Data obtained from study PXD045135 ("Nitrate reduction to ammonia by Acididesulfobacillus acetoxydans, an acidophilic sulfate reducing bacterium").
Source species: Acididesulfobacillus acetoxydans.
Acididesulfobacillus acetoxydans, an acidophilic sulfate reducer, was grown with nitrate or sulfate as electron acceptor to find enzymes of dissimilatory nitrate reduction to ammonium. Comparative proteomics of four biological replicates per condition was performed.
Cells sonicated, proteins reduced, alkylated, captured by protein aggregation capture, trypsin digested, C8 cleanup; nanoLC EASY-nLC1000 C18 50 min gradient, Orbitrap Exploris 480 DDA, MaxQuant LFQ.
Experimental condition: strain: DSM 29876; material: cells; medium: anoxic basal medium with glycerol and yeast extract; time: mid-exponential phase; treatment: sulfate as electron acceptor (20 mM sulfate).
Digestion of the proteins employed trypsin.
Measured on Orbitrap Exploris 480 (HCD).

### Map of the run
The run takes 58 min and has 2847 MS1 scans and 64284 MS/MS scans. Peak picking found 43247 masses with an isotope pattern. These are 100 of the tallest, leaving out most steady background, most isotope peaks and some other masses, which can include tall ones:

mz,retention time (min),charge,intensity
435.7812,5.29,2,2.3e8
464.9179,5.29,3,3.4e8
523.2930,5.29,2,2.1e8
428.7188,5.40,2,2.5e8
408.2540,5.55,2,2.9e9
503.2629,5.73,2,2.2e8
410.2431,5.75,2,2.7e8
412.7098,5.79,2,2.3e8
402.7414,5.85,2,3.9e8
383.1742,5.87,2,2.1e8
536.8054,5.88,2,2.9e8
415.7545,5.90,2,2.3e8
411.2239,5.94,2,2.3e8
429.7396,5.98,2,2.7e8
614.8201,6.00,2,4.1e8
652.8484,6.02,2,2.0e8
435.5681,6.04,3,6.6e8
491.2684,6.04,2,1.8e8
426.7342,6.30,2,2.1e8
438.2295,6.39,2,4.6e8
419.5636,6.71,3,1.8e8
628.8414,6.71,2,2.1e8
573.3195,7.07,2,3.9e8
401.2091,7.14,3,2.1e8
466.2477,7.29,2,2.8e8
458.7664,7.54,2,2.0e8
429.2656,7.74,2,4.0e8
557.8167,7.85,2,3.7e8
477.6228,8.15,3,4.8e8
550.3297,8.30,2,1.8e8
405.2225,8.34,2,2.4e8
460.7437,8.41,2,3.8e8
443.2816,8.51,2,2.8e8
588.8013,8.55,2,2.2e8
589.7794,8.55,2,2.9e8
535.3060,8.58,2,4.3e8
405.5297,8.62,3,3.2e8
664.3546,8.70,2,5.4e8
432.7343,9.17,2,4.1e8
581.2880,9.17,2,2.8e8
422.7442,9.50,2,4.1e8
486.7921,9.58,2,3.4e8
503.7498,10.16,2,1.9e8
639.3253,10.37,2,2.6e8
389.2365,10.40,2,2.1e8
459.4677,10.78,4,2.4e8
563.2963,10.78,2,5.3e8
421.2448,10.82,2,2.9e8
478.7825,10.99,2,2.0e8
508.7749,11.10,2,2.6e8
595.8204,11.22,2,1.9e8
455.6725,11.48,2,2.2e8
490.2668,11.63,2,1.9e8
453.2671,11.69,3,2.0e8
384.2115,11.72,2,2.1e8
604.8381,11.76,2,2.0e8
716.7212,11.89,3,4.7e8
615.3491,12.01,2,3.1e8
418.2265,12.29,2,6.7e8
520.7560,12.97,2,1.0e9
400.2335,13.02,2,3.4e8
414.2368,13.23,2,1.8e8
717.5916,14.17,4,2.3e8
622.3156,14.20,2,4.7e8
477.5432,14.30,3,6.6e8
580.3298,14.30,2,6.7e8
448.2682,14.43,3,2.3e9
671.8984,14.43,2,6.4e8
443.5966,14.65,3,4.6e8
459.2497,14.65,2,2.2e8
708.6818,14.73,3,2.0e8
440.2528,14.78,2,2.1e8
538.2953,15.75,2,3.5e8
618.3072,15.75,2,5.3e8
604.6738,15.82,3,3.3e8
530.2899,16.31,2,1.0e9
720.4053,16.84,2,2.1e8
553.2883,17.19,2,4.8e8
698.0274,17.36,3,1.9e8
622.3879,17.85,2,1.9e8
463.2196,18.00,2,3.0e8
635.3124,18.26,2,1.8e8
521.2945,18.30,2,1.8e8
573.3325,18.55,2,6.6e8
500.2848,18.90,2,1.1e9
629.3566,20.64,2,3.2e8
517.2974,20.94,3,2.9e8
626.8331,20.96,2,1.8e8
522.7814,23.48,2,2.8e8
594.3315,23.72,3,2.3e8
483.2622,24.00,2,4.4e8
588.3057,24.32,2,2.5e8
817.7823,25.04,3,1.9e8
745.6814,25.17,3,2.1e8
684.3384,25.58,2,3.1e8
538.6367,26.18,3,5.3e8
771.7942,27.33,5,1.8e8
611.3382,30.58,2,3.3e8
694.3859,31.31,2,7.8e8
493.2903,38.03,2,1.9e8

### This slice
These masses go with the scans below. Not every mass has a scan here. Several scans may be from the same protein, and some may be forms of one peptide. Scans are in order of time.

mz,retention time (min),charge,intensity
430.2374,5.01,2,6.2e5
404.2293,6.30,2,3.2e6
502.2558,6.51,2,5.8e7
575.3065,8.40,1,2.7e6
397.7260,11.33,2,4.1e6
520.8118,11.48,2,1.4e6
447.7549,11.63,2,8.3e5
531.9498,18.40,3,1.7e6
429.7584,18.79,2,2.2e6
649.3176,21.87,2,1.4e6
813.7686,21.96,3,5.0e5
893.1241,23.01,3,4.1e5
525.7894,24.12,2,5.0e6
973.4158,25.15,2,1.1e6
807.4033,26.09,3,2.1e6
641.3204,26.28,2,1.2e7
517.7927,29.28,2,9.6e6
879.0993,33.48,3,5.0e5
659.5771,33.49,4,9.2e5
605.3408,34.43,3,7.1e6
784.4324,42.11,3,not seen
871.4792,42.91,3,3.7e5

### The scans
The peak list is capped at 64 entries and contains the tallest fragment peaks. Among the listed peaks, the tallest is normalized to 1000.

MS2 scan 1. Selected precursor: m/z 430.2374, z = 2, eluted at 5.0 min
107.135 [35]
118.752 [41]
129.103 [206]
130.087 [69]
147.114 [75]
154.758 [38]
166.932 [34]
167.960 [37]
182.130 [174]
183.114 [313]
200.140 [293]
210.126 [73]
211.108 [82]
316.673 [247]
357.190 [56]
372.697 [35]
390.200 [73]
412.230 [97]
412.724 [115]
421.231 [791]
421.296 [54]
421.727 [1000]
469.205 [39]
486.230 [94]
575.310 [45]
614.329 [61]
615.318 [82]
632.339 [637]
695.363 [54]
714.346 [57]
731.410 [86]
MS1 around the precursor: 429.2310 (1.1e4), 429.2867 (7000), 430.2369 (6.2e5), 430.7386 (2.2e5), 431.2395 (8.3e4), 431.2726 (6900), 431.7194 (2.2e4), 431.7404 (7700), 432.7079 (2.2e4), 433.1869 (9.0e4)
Assignment: QVGGKNEK
Posterior probability: 0.99
Source protein: Phosphate-binding protein (DEACI_1036, A0A8S0VW57)
Peak identities: y1-H2O (129.10) | y1-NH3 (130.09) | y1 (147.11) | a2 (200.14) | b2-H2O (210.13) | b2-NH3 (211.11) | y6 2+ (316.67) | internal-GGKN (357.19) | y3 (390.20) | parent-H2O 2+ (421.23) | parent-NH3 2+ (421.73) | y5 (575.31) | y6-H2O (614.33) | y6-NH3 (615.32) | y6 (632.34) | y7 (731.41)

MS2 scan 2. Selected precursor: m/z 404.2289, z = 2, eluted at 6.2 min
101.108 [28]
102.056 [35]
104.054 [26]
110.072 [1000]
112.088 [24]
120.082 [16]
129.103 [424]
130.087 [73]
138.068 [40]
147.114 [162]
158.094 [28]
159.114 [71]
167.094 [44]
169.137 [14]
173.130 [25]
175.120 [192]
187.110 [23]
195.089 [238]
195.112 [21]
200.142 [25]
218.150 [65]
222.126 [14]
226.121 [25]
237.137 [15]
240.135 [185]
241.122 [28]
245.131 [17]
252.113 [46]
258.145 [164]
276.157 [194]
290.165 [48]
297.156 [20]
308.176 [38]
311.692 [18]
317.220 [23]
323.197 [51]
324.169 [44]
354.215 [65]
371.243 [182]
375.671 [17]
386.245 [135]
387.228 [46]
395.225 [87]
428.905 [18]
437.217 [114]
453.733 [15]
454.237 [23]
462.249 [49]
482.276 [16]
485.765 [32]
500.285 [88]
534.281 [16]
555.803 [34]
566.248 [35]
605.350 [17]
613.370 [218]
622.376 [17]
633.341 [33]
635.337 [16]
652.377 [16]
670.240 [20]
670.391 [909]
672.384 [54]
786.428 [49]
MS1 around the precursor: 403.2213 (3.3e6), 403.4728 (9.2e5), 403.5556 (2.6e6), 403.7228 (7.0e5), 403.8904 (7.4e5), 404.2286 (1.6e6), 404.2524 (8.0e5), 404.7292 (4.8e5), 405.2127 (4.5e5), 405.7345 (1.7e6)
Assignment: HGLEPVR
Posterior probability: 0.99
Source protein: Isoaspartyl dipeptidase (DEACI_2068, A0A8S0WFW3)
Peak identities: imm. E (102.06) | imm. H (110.07) | imm. R-NH3 (112.09) | y1-NH3 (158.09) | a2 (167.09) | y1 (175.12) | b2 (195.09) | b3-H2O (290.17) | b3 (308.18) | y3-NH3 (354.22) | y3 (371.24) | parent-H2O 2+ (395.23) | b4 (437.22) | y4-H2O (482.28) | y4 (500.29) | y5 (613.37) | b6 (633.34) | y6-H2O (652.38) | y6 (670.39)

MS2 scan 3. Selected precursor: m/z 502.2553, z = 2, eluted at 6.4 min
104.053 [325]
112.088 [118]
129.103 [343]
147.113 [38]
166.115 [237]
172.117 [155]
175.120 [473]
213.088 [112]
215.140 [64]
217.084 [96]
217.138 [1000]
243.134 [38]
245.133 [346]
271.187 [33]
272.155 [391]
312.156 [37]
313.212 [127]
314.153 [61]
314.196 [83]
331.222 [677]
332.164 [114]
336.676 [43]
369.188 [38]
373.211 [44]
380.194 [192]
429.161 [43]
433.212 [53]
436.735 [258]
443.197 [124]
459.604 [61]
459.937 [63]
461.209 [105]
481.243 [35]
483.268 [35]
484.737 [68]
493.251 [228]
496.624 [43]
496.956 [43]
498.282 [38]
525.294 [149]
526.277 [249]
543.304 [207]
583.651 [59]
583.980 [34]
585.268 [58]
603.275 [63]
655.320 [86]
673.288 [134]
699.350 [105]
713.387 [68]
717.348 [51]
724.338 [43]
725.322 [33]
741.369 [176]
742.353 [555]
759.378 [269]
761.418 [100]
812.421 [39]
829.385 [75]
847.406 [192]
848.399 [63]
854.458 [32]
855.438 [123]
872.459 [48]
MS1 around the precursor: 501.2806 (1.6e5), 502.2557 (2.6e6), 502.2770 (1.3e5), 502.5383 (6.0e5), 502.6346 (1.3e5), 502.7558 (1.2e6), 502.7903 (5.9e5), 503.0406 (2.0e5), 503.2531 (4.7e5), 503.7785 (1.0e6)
Assignment: MLSEPDRR
Posterior probability: 0.99
Source protein: AsnC protein (DEACI_1966, A0A8S0WGX5)
Peak identities: imm. M (104.05) | imm. R-NH3 (112.09) | y1 (175.12) | internal-PD (213.09) | internal-SE (217.08) | a2 (217.14) | b2 (245.13) | y4 2+ (272.16) | y2-H2O (313.21) | b3-H2O (314.15) | y2-NH3 (314.20) | y2 (331.22) | b3 (332.16) | y5 2+ (336.68) | internal-PDR (369.19) | y6 2+ (380.19) | internal-SEPD (429.16) | a4 (433.21) | y7 2+ (436.74) | b4-H2O (443.20) | b4 (461.21) | parent-H2O 2+ (493.25) | y4-H2O (525.29) | y4-NH3 (526.28) | y4 (543.30) | y5-NH3 (655.32) | b6 (673.29) | y6-H2O (741.37) | y6-NH3 (742.35) | y6 (759.38) | b7 (829.39) | y7-H2O (854.46) | y7-NH3 (855.44) | y7 (872.46)

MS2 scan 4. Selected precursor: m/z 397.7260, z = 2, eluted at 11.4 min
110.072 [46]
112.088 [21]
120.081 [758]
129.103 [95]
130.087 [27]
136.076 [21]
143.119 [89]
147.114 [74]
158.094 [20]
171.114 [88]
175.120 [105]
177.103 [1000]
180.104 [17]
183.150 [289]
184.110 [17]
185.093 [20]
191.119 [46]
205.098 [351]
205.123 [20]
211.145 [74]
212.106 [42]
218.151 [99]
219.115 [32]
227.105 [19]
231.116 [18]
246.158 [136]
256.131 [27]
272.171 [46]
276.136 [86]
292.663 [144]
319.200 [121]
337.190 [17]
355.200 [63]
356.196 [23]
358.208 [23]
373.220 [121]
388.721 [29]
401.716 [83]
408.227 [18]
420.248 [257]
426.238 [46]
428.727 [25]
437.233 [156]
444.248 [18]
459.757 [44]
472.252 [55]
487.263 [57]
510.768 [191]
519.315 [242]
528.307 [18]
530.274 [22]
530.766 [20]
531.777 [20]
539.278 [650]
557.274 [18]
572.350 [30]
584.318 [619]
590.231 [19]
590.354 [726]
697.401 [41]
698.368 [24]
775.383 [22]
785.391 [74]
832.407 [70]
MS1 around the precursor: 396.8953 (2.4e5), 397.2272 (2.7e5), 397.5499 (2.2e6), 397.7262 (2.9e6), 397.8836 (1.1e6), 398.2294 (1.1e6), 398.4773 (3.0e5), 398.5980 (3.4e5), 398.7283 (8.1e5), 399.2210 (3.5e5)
Assignment: GFAVTTAK
Posterior probability: 0.99
Source protein: Uncharacterized protein conserved in bacteria (DUF2179) (DEACI_4152, A0A8S0WAC4)
Peak identities: imm. F (120.08) | y1-H2O (129.10) | y1-NH3 (130.09) | internal-AV-CO (143.12) | y1 (147.11) | internal-AV (171.11) | a2 (177.10) | internal-FA-CO (191.12) | b2 (205.10) | y2 (218.15) | internal-FA (219.12) | b3 (276.14) | y3 (319.20) | parent-H2O 2+ (388.72) | y4 (420.25) | y5 (519.32) | y6 (590.35)

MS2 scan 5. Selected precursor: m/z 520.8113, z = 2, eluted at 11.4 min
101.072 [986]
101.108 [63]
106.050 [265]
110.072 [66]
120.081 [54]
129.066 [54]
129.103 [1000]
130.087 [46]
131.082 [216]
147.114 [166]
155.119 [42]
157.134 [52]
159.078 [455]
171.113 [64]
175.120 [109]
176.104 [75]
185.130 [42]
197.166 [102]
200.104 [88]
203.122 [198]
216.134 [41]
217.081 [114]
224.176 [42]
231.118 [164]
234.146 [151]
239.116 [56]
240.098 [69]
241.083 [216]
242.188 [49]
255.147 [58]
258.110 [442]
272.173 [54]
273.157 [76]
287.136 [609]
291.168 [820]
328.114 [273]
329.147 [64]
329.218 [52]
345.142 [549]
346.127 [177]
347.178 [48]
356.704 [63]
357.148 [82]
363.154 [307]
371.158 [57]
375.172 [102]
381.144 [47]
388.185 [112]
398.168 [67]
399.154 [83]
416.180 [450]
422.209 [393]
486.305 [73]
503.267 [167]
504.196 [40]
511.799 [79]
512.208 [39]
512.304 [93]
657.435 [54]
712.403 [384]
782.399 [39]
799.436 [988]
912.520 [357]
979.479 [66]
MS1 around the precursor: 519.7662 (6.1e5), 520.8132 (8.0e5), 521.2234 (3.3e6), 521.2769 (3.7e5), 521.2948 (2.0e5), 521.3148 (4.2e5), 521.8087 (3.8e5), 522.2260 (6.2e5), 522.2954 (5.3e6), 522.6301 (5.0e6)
Assignment: KISPETLPR
Posterior probability: 0.99
Source protein: Cytidylyltransferase (DEACI_2066, A0A8S0WI83)
Peak identities: a1 (101.11) | y1 (175.12) | b2-H2O (224.18) | b2 (242.19) | y2-NH3 (255.15) | y2 (272.17) | b3 (329.22) | y6 2+ (356.70) | y4 (486.31) | parent-NH3 2+ (512.30) | y6 (712.40) | y7 (799.44) | y8 (912.52)

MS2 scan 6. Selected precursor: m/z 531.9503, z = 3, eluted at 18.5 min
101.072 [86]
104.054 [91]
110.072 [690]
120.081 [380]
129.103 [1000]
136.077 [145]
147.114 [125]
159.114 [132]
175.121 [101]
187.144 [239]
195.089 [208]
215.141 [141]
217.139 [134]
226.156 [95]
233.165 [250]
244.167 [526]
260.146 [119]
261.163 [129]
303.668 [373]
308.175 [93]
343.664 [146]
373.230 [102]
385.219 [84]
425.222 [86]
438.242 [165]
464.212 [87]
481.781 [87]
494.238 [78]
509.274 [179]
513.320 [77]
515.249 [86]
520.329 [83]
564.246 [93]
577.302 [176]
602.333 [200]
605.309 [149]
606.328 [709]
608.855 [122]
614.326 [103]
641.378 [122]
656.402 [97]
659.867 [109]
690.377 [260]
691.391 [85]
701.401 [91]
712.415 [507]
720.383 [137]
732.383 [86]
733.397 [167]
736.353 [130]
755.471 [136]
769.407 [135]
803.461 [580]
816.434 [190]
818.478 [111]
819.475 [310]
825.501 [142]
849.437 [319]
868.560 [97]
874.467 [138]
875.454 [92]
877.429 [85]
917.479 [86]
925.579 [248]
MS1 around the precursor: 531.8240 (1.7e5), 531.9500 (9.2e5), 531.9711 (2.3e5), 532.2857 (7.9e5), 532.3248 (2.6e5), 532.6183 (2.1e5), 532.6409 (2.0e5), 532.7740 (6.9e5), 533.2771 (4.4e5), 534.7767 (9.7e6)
Assignment: IFVKDEAANPAGSFK
Posterior probability: 0.99
Source protein: Threonine synthase (DEACI_0848, A0A8S0XAP4)
Peak identities: imm. F (120.08) | y1-H2O (129.10) | y1 (147.11) | a2 (233.17) | b2 (261.16) | y6 2+ (303.67) | y4 (438.24) | y5 (509.27) | y6 (606.33) | y7 (720.38) | b6 (732.38) | b8 (874.47)
Probable second peptide in the scan: HGIVLLGEPK (2+, m/z 531.82): b2 (195.09) | y2 (244.17) | b3 (308.18) | b5 (520.33) | y6 (656.40) | y7 (755.47) | b8 (819.48) | y8 (868.56) | y9 (925.58)

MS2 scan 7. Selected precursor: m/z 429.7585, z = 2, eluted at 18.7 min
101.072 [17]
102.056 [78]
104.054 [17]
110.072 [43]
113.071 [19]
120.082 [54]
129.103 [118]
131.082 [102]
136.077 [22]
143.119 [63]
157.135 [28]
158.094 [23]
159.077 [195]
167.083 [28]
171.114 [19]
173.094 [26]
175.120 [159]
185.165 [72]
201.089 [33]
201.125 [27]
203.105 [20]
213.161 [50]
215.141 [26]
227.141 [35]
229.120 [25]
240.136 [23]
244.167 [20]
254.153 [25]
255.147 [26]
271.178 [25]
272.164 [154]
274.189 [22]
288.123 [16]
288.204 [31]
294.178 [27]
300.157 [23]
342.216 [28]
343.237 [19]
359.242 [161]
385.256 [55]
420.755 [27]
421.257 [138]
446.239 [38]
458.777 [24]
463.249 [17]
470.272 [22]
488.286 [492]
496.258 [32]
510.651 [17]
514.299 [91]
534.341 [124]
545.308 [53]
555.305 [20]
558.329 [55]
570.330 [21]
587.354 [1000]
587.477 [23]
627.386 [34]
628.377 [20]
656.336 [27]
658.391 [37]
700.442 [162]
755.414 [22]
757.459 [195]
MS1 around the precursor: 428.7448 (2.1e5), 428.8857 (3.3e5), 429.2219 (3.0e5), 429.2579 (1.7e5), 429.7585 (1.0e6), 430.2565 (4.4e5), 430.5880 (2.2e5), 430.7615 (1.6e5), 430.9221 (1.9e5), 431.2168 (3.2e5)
Assignment: TGIVEALR
Posterior probability: 0.99
Source protein: Methylase involved in ubiquinone/menaquinone biosynthesis (DEACI_1738, A0A8S0XZV2)
Peak identities: imm. E (102.06) | a2 (131.08) | internal-GI-CO (143.12) | y1-NH3 (158.09) | b2 (159.08) | internal-GI (171.11) | internal-EA-CO (173.09) | y1 (175.12) | internal-IV-CO (185.17) | internal-EA (201.09) | internal-VE-CO (201.13) | internal-IV (213.16) | internal-VE (229.12) | a3 (244.17) | b3-H2O (254.15) | y2-NH3 (271.18) | b3 (272.16) | y2 (288.20) | y5 2+ (294.18) | internal-VEA (300.16) | y3-NH3 (342.22) | y3 (359.24) | parent-H2O 2+ (420.76) | y4-H2O (470.27) | y4 (488.29) | y5-NH3 (570.33) | y5 (587.35) | y6 (700.44) | y7 (757.46)

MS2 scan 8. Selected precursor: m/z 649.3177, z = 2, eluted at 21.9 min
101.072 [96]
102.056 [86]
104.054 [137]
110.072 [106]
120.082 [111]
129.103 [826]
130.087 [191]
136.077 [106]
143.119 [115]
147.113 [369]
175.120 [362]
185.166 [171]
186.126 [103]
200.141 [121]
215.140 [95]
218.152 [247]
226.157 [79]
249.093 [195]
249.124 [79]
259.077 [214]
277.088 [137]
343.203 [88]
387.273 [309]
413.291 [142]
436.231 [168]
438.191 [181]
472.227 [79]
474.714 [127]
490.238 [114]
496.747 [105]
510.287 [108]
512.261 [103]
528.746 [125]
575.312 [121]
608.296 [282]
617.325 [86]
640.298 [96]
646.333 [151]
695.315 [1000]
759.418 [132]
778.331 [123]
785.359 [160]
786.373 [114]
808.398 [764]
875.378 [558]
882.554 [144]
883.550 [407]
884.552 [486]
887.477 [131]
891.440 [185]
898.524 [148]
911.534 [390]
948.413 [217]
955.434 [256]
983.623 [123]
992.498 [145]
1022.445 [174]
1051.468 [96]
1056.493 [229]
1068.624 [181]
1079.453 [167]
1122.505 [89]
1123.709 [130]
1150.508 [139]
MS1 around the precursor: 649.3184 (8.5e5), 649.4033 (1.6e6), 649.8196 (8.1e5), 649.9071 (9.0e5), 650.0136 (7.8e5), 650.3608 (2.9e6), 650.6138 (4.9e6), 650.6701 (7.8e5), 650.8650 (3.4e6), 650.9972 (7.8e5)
Assignment: AGITM[Oxidation]ISGDFNR
Posterior probability: 0.99
Source protein: Methylase involved in ubiquinone/menaquinone biosynthesis (DEACI_1738, A0A8S0XZV2)
Peak identities: a2 (101.07) | imm. M (104.05) | imm. F (120.08) | y1 (175.12) | b4 (343.20) | y3 (436.23) | b5-H2O (472.23) | b5 (490.24) | y9-CH4SO 2+ (496.75) | y9 2+ (528.75) | y6 (695.32) | y7 (808.40) | y8-CH4SO (891.44) | y8 (955.43) | y9 (1056.49)

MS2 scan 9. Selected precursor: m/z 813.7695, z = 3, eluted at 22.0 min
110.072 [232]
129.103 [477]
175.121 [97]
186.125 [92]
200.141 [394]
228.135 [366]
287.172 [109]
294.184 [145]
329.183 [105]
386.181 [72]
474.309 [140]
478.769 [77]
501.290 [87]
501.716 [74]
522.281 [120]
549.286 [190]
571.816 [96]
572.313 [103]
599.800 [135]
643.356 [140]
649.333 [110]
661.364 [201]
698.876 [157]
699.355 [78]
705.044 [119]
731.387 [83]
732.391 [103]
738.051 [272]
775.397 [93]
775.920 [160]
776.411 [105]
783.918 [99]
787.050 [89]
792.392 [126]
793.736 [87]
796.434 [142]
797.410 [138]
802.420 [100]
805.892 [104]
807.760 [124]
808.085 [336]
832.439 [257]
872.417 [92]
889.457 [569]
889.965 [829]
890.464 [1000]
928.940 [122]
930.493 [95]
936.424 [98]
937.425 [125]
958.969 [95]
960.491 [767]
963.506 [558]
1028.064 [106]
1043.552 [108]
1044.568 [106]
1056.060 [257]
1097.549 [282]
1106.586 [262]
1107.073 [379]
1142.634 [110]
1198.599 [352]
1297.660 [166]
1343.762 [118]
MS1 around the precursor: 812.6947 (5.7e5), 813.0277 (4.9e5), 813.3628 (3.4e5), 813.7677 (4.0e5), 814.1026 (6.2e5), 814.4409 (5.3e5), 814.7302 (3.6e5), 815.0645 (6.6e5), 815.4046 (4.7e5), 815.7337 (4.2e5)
Assignment: NLTGKFPDAVVVTHAGGGNVTGTAR
Posterior probability: 0.99
Source protein: Threonine synthase (DEACI_0848, A0A8S0XAP4)
Peak identities: imm. H (110.07) | y1 (175.12) | internal-GK (186.13) | a2 (200.14) | b2 (228.14) | internal-TGK (287.17) | b3 (329.18) | b10 2+ (522.28) | y12 2+ (549.29) | b11 2+ (571.82) | b11 2+ iso1 (572.31) | y13 2+ (599.80) | b6-H2O (643.36) | y14 2+ (649.33) | b6 (661.36) | y15 2+ (698.88) | b14-H2O 2+ (731.39) | y8 (775.40) | b15 2+ (775.92) | y17 2+ (783.92) | parent-H2O 3+ (807.76) | parent-NH3 3+ (808.09) | y9 (832.44) | y10-NH3 (872.42) | y10 (889.46) | y19 2+ (889.97) | y19 2+ iso1 (890.46) | y11 (960.49) | y20 2+ (963.51) | b10 (1043.55) | y22 2+ (1056.06) | y12 (1097.55) | y23 2+ (1106.59) | b11 (1142.63) | y13 (1198.60) | y14 (1297.66)

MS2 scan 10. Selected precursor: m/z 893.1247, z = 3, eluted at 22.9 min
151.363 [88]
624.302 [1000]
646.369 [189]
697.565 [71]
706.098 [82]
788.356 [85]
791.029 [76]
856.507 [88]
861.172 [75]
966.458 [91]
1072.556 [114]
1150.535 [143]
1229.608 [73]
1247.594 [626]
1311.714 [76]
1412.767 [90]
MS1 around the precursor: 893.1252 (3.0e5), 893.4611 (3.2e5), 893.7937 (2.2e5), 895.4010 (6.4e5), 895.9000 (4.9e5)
Assignment: LAHAGPVPLSEVGTTPPSGATYNPESK
Posterior probability: 0.60
Source protein: Formate acetyltransferase 2 (DEACI_3334, A0A8S0Y414), if the peptide is right
Peak identities: y12 2+ (624.30) | b7 (646.37) | b9 (856.51) | y9 (966.46) | y11 (1150.54) | y12 (1247.59) | b14-H2O (1311.71) | b15-H2O (1412.77)

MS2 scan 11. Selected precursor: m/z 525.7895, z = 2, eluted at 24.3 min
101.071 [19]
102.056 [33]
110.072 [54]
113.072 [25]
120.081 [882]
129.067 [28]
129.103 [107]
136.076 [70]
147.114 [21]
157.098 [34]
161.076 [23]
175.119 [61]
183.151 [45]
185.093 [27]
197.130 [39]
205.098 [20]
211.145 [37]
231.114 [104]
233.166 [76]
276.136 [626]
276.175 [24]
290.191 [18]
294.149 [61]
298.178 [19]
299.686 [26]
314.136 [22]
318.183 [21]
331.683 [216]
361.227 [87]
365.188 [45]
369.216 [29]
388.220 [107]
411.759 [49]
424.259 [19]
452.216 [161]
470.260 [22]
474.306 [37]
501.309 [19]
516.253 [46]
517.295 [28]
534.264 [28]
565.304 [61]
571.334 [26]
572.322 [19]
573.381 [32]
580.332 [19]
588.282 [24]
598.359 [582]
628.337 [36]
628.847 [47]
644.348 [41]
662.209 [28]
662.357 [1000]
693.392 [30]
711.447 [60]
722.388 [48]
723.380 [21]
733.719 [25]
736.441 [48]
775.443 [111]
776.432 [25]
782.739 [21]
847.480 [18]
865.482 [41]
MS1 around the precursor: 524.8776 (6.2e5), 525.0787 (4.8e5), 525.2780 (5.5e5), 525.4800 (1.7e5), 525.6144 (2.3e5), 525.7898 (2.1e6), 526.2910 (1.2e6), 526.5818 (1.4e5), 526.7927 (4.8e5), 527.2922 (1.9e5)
Assignment: AGFLPISAM[Oxidation]K
Posterior probability: 0.99
Source protein: Phosphate-binding protein (DEACI_1036, A0A8S0VW57)
Peak identities: a2 (101.07) | imm. F (120.08) | b2 (129.07) | y1-H2O (129.10) | y1 (147.11) | internal-LP-CO (183.15) | internal-GF (205.10) | internal-LP (211.15) | b3 (276.14) | y2 (294.15) | internal-PIS (298.18) | internal-GFL (318.18) | y6 2+ (331.68) | y3 (365.19) | internal-PISA (369.22) | y7 2+ (388.22) | y4 (452.22) | y5-CH4SO (501.31) | internal-PISAM[Oxidation] (516.25) | y5 (565.30) | y6-CH4SO (598.36) | y6-H2O (644.35) | y6 (662.36) | y7-CH4SO (711.45) | y7 (775.44)

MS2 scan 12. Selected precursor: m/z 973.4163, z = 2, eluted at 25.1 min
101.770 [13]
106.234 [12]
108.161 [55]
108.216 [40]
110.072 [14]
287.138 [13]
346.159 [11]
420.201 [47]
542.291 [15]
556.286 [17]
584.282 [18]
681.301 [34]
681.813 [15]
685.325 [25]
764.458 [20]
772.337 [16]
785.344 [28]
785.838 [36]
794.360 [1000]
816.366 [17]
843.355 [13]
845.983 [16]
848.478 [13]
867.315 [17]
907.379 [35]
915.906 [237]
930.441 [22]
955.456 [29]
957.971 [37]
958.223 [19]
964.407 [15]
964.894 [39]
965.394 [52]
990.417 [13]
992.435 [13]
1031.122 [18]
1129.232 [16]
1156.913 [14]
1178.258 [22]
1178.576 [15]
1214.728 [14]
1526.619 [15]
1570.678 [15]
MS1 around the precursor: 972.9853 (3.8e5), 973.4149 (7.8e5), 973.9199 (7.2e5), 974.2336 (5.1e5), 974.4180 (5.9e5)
Assignment: DQDPENTRYFMEGMGR
Posterior probability: 0.90
Source protein: Methylase involved in ubiquinone/menaquinone biosynthesis (DEACI_1738, A0A8S0XZV2)
Peak identities: y3-NH3 (346.16) | y4 (420.20) | y11 2+ (681.30) | y13-H2O 2+ (785.34) | y13-NH3 2+ (785.84) | y13 2+ (794.36) | y14-NH3 2+ (843.36) | y15-NH3 2+ (907.38) | y15 2+ (915.91) | parent-H2O 2+ (964.41) | parent-NH3 2+ (964.89) | parent-NH3 2+ iso1 (965.39) | y8 (990.42) | b12 (1526.62) | y13-NH3 (1570.68)

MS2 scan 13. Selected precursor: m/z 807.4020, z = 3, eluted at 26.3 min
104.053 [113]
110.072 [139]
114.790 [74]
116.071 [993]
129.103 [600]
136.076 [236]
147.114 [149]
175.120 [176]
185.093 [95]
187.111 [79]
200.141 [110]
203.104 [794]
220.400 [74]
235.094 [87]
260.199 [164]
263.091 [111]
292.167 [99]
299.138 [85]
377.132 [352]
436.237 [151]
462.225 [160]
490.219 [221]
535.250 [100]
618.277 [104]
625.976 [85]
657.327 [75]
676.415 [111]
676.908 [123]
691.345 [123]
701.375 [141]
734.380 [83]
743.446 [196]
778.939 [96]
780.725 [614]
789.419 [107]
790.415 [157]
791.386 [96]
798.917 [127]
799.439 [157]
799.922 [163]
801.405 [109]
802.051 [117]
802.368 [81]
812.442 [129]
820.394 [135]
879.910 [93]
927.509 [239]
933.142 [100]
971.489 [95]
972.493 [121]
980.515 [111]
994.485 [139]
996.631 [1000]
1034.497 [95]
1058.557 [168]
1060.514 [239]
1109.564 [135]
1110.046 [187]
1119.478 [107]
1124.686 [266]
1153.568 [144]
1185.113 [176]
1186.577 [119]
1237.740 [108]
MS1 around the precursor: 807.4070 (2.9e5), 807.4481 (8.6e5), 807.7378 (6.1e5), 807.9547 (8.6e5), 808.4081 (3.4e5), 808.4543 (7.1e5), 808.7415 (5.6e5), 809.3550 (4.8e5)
Assignment: YKQDGVELTGGDETPQRLMVSP
Posterior probability: 0.90
Source protein: AsnC protein (DEACI_1966, A0A8S0WGX5)
Peak identities: imm. M (104.05) | y1 (116.07) | imm. Y (136.08) | y2-H2O (185.09) | y2 (203.10) | b2 (292.17) | b4 (535.25) | b6 (691.35) | parent-H2O 3+ (801.41) | b7-H2O (802.37) | y7-H2O (812.44) | b7 (820.39) | y8 (927.51) | b18 2+ (994.49) | b9 (1034.50) | b20 2+ (1109.56)

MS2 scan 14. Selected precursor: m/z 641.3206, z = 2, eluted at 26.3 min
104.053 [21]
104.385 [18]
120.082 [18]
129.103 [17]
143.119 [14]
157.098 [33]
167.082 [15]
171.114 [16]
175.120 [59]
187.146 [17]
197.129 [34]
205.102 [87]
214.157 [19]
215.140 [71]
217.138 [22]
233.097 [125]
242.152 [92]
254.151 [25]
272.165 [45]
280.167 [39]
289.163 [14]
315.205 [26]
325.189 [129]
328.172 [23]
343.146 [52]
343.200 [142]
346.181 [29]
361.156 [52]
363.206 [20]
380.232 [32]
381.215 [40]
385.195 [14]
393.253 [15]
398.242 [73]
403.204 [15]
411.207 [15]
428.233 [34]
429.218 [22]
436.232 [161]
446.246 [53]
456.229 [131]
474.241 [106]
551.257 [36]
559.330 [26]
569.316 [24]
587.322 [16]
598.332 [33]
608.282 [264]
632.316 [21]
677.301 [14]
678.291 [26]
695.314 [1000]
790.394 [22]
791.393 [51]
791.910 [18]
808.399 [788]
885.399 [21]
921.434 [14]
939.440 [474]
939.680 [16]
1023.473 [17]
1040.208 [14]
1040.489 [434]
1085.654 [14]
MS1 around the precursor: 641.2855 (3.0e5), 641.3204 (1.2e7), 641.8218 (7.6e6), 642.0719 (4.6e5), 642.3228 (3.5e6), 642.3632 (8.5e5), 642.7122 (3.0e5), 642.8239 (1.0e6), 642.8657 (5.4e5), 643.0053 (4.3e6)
Relative to scan 8, this peptide measures about 15.99 Da lighter. Shared peaks include that scan's b4, y1, y3, y6 and y7. Shifted by that mass: that scan's b5 to 474.24, y8 to 939.44, y9 to 1040.49.
Assignment: AGITMISGDFNR
Posterior probability: 0.99
Source protein: Methylase involved in ubiquinone/menaquinone biosynthesis (DEACI_1738, A0A8S0XZV2)
Peak identities: imm. M (104.05) | imm. F (120.08) | internal-GI-CO (143.12) | internal-GI (171.11) | y1 (175.12) | internal-IT-CO (187.15) | internal-IT-H2O (197.13) | internal-TM-CO (205.10) | a3 (214.16) | internal-IT (215.14) | internal-TM (233.10) | b3 (242.15) | y2 (289.16) | a4 (315.21) | b4-H2O (325.19) | internal-ITM-H2O (328.17) | b4 (343.20) | internal-ITM (346.18) | internal-GITM (403.20) | y3 (436.23) | a5 (446.25) | b5-H2O (456.23) | b5 (474.24) | y4 (551.26) | a6 (559.33) | b6-H2O (569.32) | b6 (587.32) | y5 (608.28) | parent-H2O 2+ (632.32) | y6-H2O (677.30) | y6-NH3 (678.29) | y6 (695.31) | y7-H2O (790.39) | y7 (808.40) | y8-H2O (921.43) | y8 (939.44) | y9 (1040.49)

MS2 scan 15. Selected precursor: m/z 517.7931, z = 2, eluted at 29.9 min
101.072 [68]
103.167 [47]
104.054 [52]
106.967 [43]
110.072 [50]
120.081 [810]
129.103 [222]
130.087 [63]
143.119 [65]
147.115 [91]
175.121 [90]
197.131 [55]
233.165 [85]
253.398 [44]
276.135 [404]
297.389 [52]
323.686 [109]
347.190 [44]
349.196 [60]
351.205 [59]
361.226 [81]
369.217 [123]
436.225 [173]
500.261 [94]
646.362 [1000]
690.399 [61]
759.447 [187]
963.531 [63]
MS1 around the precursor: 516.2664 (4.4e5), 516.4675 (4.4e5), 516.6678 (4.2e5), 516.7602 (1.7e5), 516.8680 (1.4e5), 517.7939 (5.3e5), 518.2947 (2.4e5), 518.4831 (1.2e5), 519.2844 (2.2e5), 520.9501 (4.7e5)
Relative to scan 11, the neutral mass is about 15.99 Da lighter. The peaks in common include that scan's b3 and y1. Moved by the same mass, divided by the ion's charge: scan 11's y3 to 349.20, y4 to 436.23, y6 to 646.36, y6 2+ to 323.69, y7 to 759.45.
Assignment: AGFLPISAMK
Posterior probability: 0.99
Source protein: Phosphate-binding protein (DEACI_1036, A0A8S0VW57)
Peak identities: a2 (101.07) | imm. M (104.05) | imm. F (120.08) | y1-H2O (129.10) | y1-NH3 (130.09) | y1 (147.12) | b3 (276.14) | y6 2+ (323.69) | y3 (349.20) | internal-PISA (369.22) | y4 (436.23) | y6 (646.36) | y7 (759.45) | y9 (963.53)

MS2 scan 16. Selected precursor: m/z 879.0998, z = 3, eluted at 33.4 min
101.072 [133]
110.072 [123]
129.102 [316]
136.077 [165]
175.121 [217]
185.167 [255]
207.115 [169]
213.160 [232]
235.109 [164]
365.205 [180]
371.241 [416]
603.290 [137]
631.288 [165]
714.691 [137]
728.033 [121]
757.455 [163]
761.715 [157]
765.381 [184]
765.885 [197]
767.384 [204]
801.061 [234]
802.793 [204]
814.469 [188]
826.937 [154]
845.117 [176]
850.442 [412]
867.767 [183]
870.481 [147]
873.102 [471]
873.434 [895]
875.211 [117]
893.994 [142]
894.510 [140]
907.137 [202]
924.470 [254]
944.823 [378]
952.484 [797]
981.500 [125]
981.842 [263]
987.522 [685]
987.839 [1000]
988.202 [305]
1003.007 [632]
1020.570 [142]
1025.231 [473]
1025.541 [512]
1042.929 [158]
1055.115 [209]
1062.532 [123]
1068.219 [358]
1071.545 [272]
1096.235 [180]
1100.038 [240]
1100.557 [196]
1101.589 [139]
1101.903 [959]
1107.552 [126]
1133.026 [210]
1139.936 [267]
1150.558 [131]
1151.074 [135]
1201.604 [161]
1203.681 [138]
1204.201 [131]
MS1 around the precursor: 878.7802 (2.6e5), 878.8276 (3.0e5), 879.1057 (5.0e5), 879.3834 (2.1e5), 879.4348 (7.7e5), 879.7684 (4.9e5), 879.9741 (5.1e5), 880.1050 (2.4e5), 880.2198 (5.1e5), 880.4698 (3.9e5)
Assignment: SFTTGHTGFGLPFASWPDRSDVPR
Posterior probability: 0.90
Source protein: Threonine synthase (DEACI_0848, A0A8S0XAP4)
Peak identities: imm. H (110.07) | y1 (175.12) | a2 (207.12) | b2 (235.11) | y6 2+ (365.21) | y3 (371.24) | a6 (603.29) | b6 (631.29) | y13 2+ (765.38) | y13 2+ iso1 (765.89) | y21 3+ (767.38) | y22 3+ (801.06) | y15 2+ (850.44) | parent-H2O 3+ (873.10) | parent-NH3 3+ (873.43) | y8-NH3 (924.47) | y17 2+ (952.48) | y18 2+ (1003.01) | y19-H2O 2+ (1062.53) | y19 2+ (1071.55) | y20 2+ (1100.04) | b21 2+ (1133.03) | y21 2+ (1150.56)

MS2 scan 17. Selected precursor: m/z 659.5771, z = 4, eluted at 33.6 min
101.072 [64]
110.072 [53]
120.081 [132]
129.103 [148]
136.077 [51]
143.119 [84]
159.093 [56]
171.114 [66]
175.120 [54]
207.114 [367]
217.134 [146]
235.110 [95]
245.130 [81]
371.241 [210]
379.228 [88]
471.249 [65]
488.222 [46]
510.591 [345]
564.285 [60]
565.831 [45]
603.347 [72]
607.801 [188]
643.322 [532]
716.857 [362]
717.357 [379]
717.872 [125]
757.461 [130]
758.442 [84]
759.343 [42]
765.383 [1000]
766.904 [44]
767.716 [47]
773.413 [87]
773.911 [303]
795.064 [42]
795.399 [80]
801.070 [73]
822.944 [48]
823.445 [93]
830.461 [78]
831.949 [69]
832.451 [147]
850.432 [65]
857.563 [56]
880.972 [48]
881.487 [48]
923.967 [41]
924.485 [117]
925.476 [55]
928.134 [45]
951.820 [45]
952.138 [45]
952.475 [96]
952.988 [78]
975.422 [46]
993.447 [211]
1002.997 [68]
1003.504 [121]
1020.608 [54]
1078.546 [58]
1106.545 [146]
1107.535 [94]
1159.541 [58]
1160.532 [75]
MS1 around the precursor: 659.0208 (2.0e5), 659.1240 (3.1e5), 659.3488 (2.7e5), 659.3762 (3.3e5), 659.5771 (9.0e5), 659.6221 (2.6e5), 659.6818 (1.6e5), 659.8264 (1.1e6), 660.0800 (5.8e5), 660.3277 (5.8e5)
Same neutral mass as scan 16, at another charge and at about the same time. Shared peaks include scan 16's b2, y1, y3, y13 2+, y15 2+, y17 2+, y18 2+ and y22 3+.
Assignment: SFTTGHTGFGLPFASWPDRSDVPR
Posterior probability: 0.99
Source protein: Threonine synthase (DEACI_0848, A0A8S0XAP4)
Peak identities: imm. H (110.07) | imm. F (120.08) | internal-GL-CO (143.12) | imm. W (159.09) | internal-GL (171.11) | y1 (175.12) | a2 (207.11) | internal-PF-CO (217.13) | b2 (235.11) | internal-PF (245.13) | y3 (371.24) | y8 2+ (471.25) | b10-H2O 2+ (488.22) | y13 3+ (510.59) | y9 2+ (564.29) | y10 2+ (607.80) | y11 2+ (643.32) | y12 2+ (716.86) | y12 2+ iso1 (717.36) | y13 2+ (765.38) | y22 3+ (801.07) | y15 2+ (850.43) | y16 2+ (923.97) | y17 2+ (952.48) | b10 (993.45) | y18 2+ (1003.00) | y18 2+ iso1 (1003.50) | b11 (1106.55)

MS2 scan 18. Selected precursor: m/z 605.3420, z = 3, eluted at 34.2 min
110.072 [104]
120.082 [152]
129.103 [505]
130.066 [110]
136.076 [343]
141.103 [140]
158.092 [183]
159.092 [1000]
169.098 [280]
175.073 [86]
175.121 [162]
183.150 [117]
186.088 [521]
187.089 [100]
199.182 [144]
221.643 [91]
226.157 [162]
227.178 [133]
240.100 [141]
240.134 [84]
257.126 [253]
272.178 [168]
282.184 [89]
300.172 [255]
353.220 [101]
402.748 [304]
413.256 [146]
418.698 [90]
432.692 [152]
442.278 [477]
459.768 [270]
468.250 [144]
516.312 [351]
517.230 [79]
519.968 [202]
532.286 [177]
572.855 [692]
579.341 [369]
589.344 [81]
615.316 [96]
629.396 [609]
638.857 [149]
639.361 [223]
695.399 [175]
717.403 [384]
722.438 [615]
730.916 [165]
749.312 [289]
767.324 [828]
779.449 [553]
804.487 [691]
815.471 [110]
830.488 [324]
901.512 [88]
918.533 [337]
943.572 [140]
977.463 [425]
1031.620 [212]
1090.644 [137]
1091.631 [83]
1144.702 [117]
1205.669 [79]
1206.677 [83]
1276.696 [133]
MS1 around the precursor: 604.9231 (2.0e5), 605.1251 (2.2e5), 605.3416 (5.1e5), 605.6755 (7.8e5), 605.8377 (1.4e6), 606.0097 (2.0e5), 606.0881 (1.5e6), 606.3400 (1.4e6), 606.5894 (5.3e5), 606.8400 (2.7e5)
Assignment: NAAPAIADFLLGKTAGGAR
Posterior probability: 0.99
Source protein: Methylase involved in ubiquinone/menaquinone biosynthesis (DEACI_1738, A0A8S0XZV2)
Peak identities: imm. F (120.08) | a2 (158.09) | y1 (175.12) | b2 (186.09) | b3-NH3 (240.10) | internal-AAP (240.13) | b3 (257.13) | internal-PAI (282.18) | internal-APAI (353.22) | internal-PAIAD (468.25) | y16 3+ (519.97) | y6 (532.29) | internal-PAIADF (615.32) | y13 2+ (638.86) | y13 2+ iso1 (639.36) | y14 2+ (695.40) | y8 (717.40) | y15 2+ (730.92) | y16 2+ (779.45) | y9 (830.49) | y10 (943.57) | y11 (1090.64) | y12 (1205.67) | y12 iso1 (1206.68) | y13 (1276.70)
Probable second peptide in the scan: DSGEKSYPIWLLLNPKHPAVR (4+, m/z 605.84): y4 (442.28) | b5 (517.23) | y5 (579.34) | b7 (767.32) | y7 (804.49) | y8 (918.53) | b9 (977.46) | y9 (1031.62) | y10 (1144.70)

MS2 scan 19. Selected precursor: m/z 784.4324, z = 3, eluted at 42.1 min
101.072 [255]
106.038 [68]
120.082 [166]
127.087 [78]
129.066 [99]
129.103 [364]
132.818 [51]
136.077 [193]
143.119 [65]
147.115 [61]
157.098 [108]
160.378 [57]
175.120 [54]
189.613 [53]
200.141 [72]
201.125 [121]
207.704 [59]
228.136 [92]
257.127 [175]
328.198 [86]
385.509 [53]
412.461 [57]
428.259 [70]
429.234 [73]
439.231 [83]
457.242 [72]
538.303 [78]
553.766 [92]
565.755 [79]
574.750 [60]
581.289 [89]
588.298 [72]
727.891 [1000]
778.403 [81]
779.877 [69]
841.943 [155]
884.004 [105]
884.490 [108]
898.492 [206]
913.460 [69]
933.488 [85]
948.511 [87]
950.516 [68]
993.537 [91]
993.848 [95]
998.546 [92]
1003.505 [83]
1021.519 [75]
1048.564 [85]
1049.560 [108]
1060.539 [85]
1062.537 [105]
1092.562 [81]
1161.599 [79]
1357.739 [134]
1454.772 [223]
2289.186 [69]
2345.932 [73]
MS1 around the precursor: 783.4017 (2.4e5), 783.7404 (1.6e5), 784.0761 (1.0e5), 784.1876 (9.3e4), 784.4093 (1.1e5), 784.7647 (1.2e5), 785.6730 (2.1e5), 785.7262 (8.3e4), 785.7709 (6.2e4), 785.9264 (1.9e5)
Assignment: GAQVTVLDLPPVVELMGERAEK
Posterior probability: 0.99
Source protein: Methylase involved in ubiquinone/menaquinone biosynthesis (DEACI_1738, A0A8S0XZV2)
Peak identities: a2 (101.07) | b2 (129.07) | y1-H2O (129.10) | y1 (147.12) | internal-QV-CO (200.14) | internal-VT (201.13) | internal-QV (228.14) | b3 (257.13) | internal-TVLD (429.23) | b5-H2O (439.23) | b5 (457.24) | b6-H2O (538.30) | y13 2+ (727.89) | y15 2+ (841.94) | y16 2+ (898.49) | y8 (933.49) | y18 2+ (998.55) | y9 (1062.54) | y10 (1161.60) | y12 (1357.74) | y13 (1454.77)

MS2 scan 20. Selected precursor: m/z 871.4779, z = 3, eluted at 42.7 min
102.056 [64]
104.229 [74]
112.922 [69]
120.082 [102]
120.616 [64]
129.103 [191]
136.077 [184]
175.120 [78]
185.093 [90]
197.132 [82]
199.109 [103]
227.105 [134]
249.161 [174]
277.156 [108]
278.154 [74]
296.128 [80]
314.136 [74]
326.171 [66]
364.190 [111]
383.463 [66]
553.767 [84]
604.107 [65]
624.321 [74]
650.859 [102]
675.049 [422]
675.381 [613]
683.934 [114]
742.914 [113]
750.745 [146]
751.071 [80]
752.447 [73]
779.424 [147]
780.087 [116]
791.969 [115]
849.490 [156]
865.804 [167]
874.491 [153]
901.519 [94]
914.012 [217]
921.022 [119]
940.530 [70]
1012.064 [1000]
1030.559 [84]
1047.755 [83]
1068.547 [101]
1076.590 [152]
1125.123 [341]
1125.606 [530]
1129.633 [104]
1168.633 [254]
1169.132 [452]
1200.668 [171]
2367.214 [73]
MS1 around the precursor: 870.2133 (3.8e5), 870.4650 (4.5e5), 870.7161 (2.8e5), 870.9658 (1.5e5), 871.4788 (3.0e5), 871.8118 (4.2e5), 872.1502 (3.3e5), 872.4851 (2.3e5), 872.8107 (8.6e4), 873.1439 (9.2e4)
Assignment: IYSPEPVEDTDVLIVGERIAALGR
Posterior probability: 0.90
Source protein: Isoaspartyl dipeptidase (DEACI_2068, A0A8S0WFW3)
Peak identities: imm. E (102.06) | imm. Y (136.08) | y1 (175.12) | internal-SP (185.09) | internal-PV (197.13) | internal-PE-CO (199.11) | internal-PE (227.11) | a2 (249.16) | b2 (277.16) | internal-SPE-H2O (296.13) | internal-SPE (314.14) | internal-EPV (326.17) | b3 (364.19) | y13 2+ (683.93) | y22 3+ (779.42) | y15 2+ (791.97) | y16 2+ (849.49) | parent-NH3 3+ (865.80) | y17 2+ (914.01) | y19 2+ (1012.06) | y20 2+ (1076.59) | y21 2+ (1125.12) | y22 2+ (1168.63) | y22 2+ iso1 (1169.13)
Probable second peptide in the scan: GSLTKELHPSIHLAVEDGQILVTR (3+, m/z 871.82): y8 (901.52) | y9 (1030.56) | y10 (1129.63) | y11 (1200.67)

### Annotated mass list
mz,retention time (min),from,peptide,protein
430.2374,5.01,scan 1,QVGGKNEK,Phosphate-binding protein (A0A8S0VW57)
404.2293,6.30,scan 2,HGLEPVR,Isoaspartyl dipeptidase (A0A8S0WFW3)
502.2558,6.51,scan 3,MLSEPDRR,AsnC protein (A0A8S0WGX5)
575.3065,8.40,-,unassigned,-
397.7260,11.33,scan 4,GFAVTTAK,Uncharacterized protein conserved in bacteria (DUF2179) (A0A8S0WAC4)
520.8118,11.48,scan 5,KISPETLPR,Cytidylyltransferase (A0A8S0WI83)
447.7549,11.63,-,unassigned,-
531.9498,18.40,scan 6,IFVKDEAANPAGSFK,Threonine synthase (A0A8S0XAP4)
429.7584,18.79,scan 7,TGIVEALR,Methylase involved in ubiquinone/menaquinone biosynthesis (A0A8S0XZV2)
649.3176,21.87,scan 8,AGITM[Oxidation]ISGDFNR,Methylase involved in ubiquinone/menaquinone biosynthesis (A0A8S0XZV2)
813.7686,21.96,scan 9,NLTGKFPDAVVVTHAGGGNVTGTAR,Threonine synthase (A0A8S0XAP4)
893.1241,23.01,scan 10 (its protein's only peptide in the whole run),LAHAGPVPLSEVGTTPPSGATYNPESK (uncertain),"Formate acetyltransferase 2 (A0A8S0Y414), if the peptide is right (rests on one peptide)"
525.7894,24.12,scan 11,AGFLPISAM[Oxidation]K,Phosphate-binding protein (A0A8S0VW57)
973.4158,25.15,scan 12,DQDPENTRYFMEGMGR,Methylase involved in ubiquinone/menaquinone biosynthesis (A0A8S0XZV2)
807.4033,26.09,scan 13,YKQDGVELTGGDETPQRLMVSP,AsnC protein (A0A8S0WGX5)
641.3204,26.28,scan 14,AGITMISGDFNR,Methylase involved in ubiquinone/menaquinone biosynthesis (A0A8S0XZV2)
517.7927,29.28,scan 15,AGFLPISAMK,Phosphate-binding protein (A0A8S0VW57)
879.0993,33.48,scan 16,SFTTGHTGFGLPFASWPDRSDVPR,Threonine synthase (A0A8S0XAP4)
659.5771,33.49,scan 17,SFTTGHTGFGLPFASWPDRSDVPR,Threonine synthase (A0A8S0XAP4)
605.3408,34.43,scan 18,NAAPAIADFLLGKTAGGAR,Methylase involved in ubiquinone/menaquinone biosynthesis (A0A8S0XZV2)
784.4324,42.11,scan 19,GAQVTVLDLPPVVELMGERAEK,Methylase involved in ubiquinone/menaquinone biosynthesis (A0A8S0XZV2)
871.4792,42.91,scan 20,IYSPEPVEDTDVLIVGERIAALGR,Isoaspartyl dipeptidase (A0A8S0WFW3)

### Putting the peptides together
- Scans 1, 11 and 15: 2 peptides of Phosphate-binding protein (DEACI_1036, A0A8S0VW57). These scans cover residues 151-158 and 278-287 of its 289 residues.
- Scans 2 and 20: 2 peptides of Isoaspartyl dipeptidase (DEACI_2068, A0A8S0WFW3). These scans cover residues 10-33 and 201-207 of its 385 residues.
- Scans 3 and 13: 2 peptides of AsnC protein (DEACI_1966, A0A8S0WGX5). These scans cover residues 1-8 and 144-165 of its 165 residues.
- Scans 6, 9, 16 and 17: 3 peptides of Threonine synthase (DEACI_0848, A0A8S0XAP4). These scans cover residues 88-102, 224-248 and 281-304 of its 472 residues.
- Scans 7, 8, 12, 14, 18 and 19: 5 peptides of Methylase involved in ubiquinone/menaquinone biosynthesis (DEACI_1738, A0A8S0XZV2). These scans cover residues 22-29, 117-132, 136-154 and 173-206 of its 310 residues.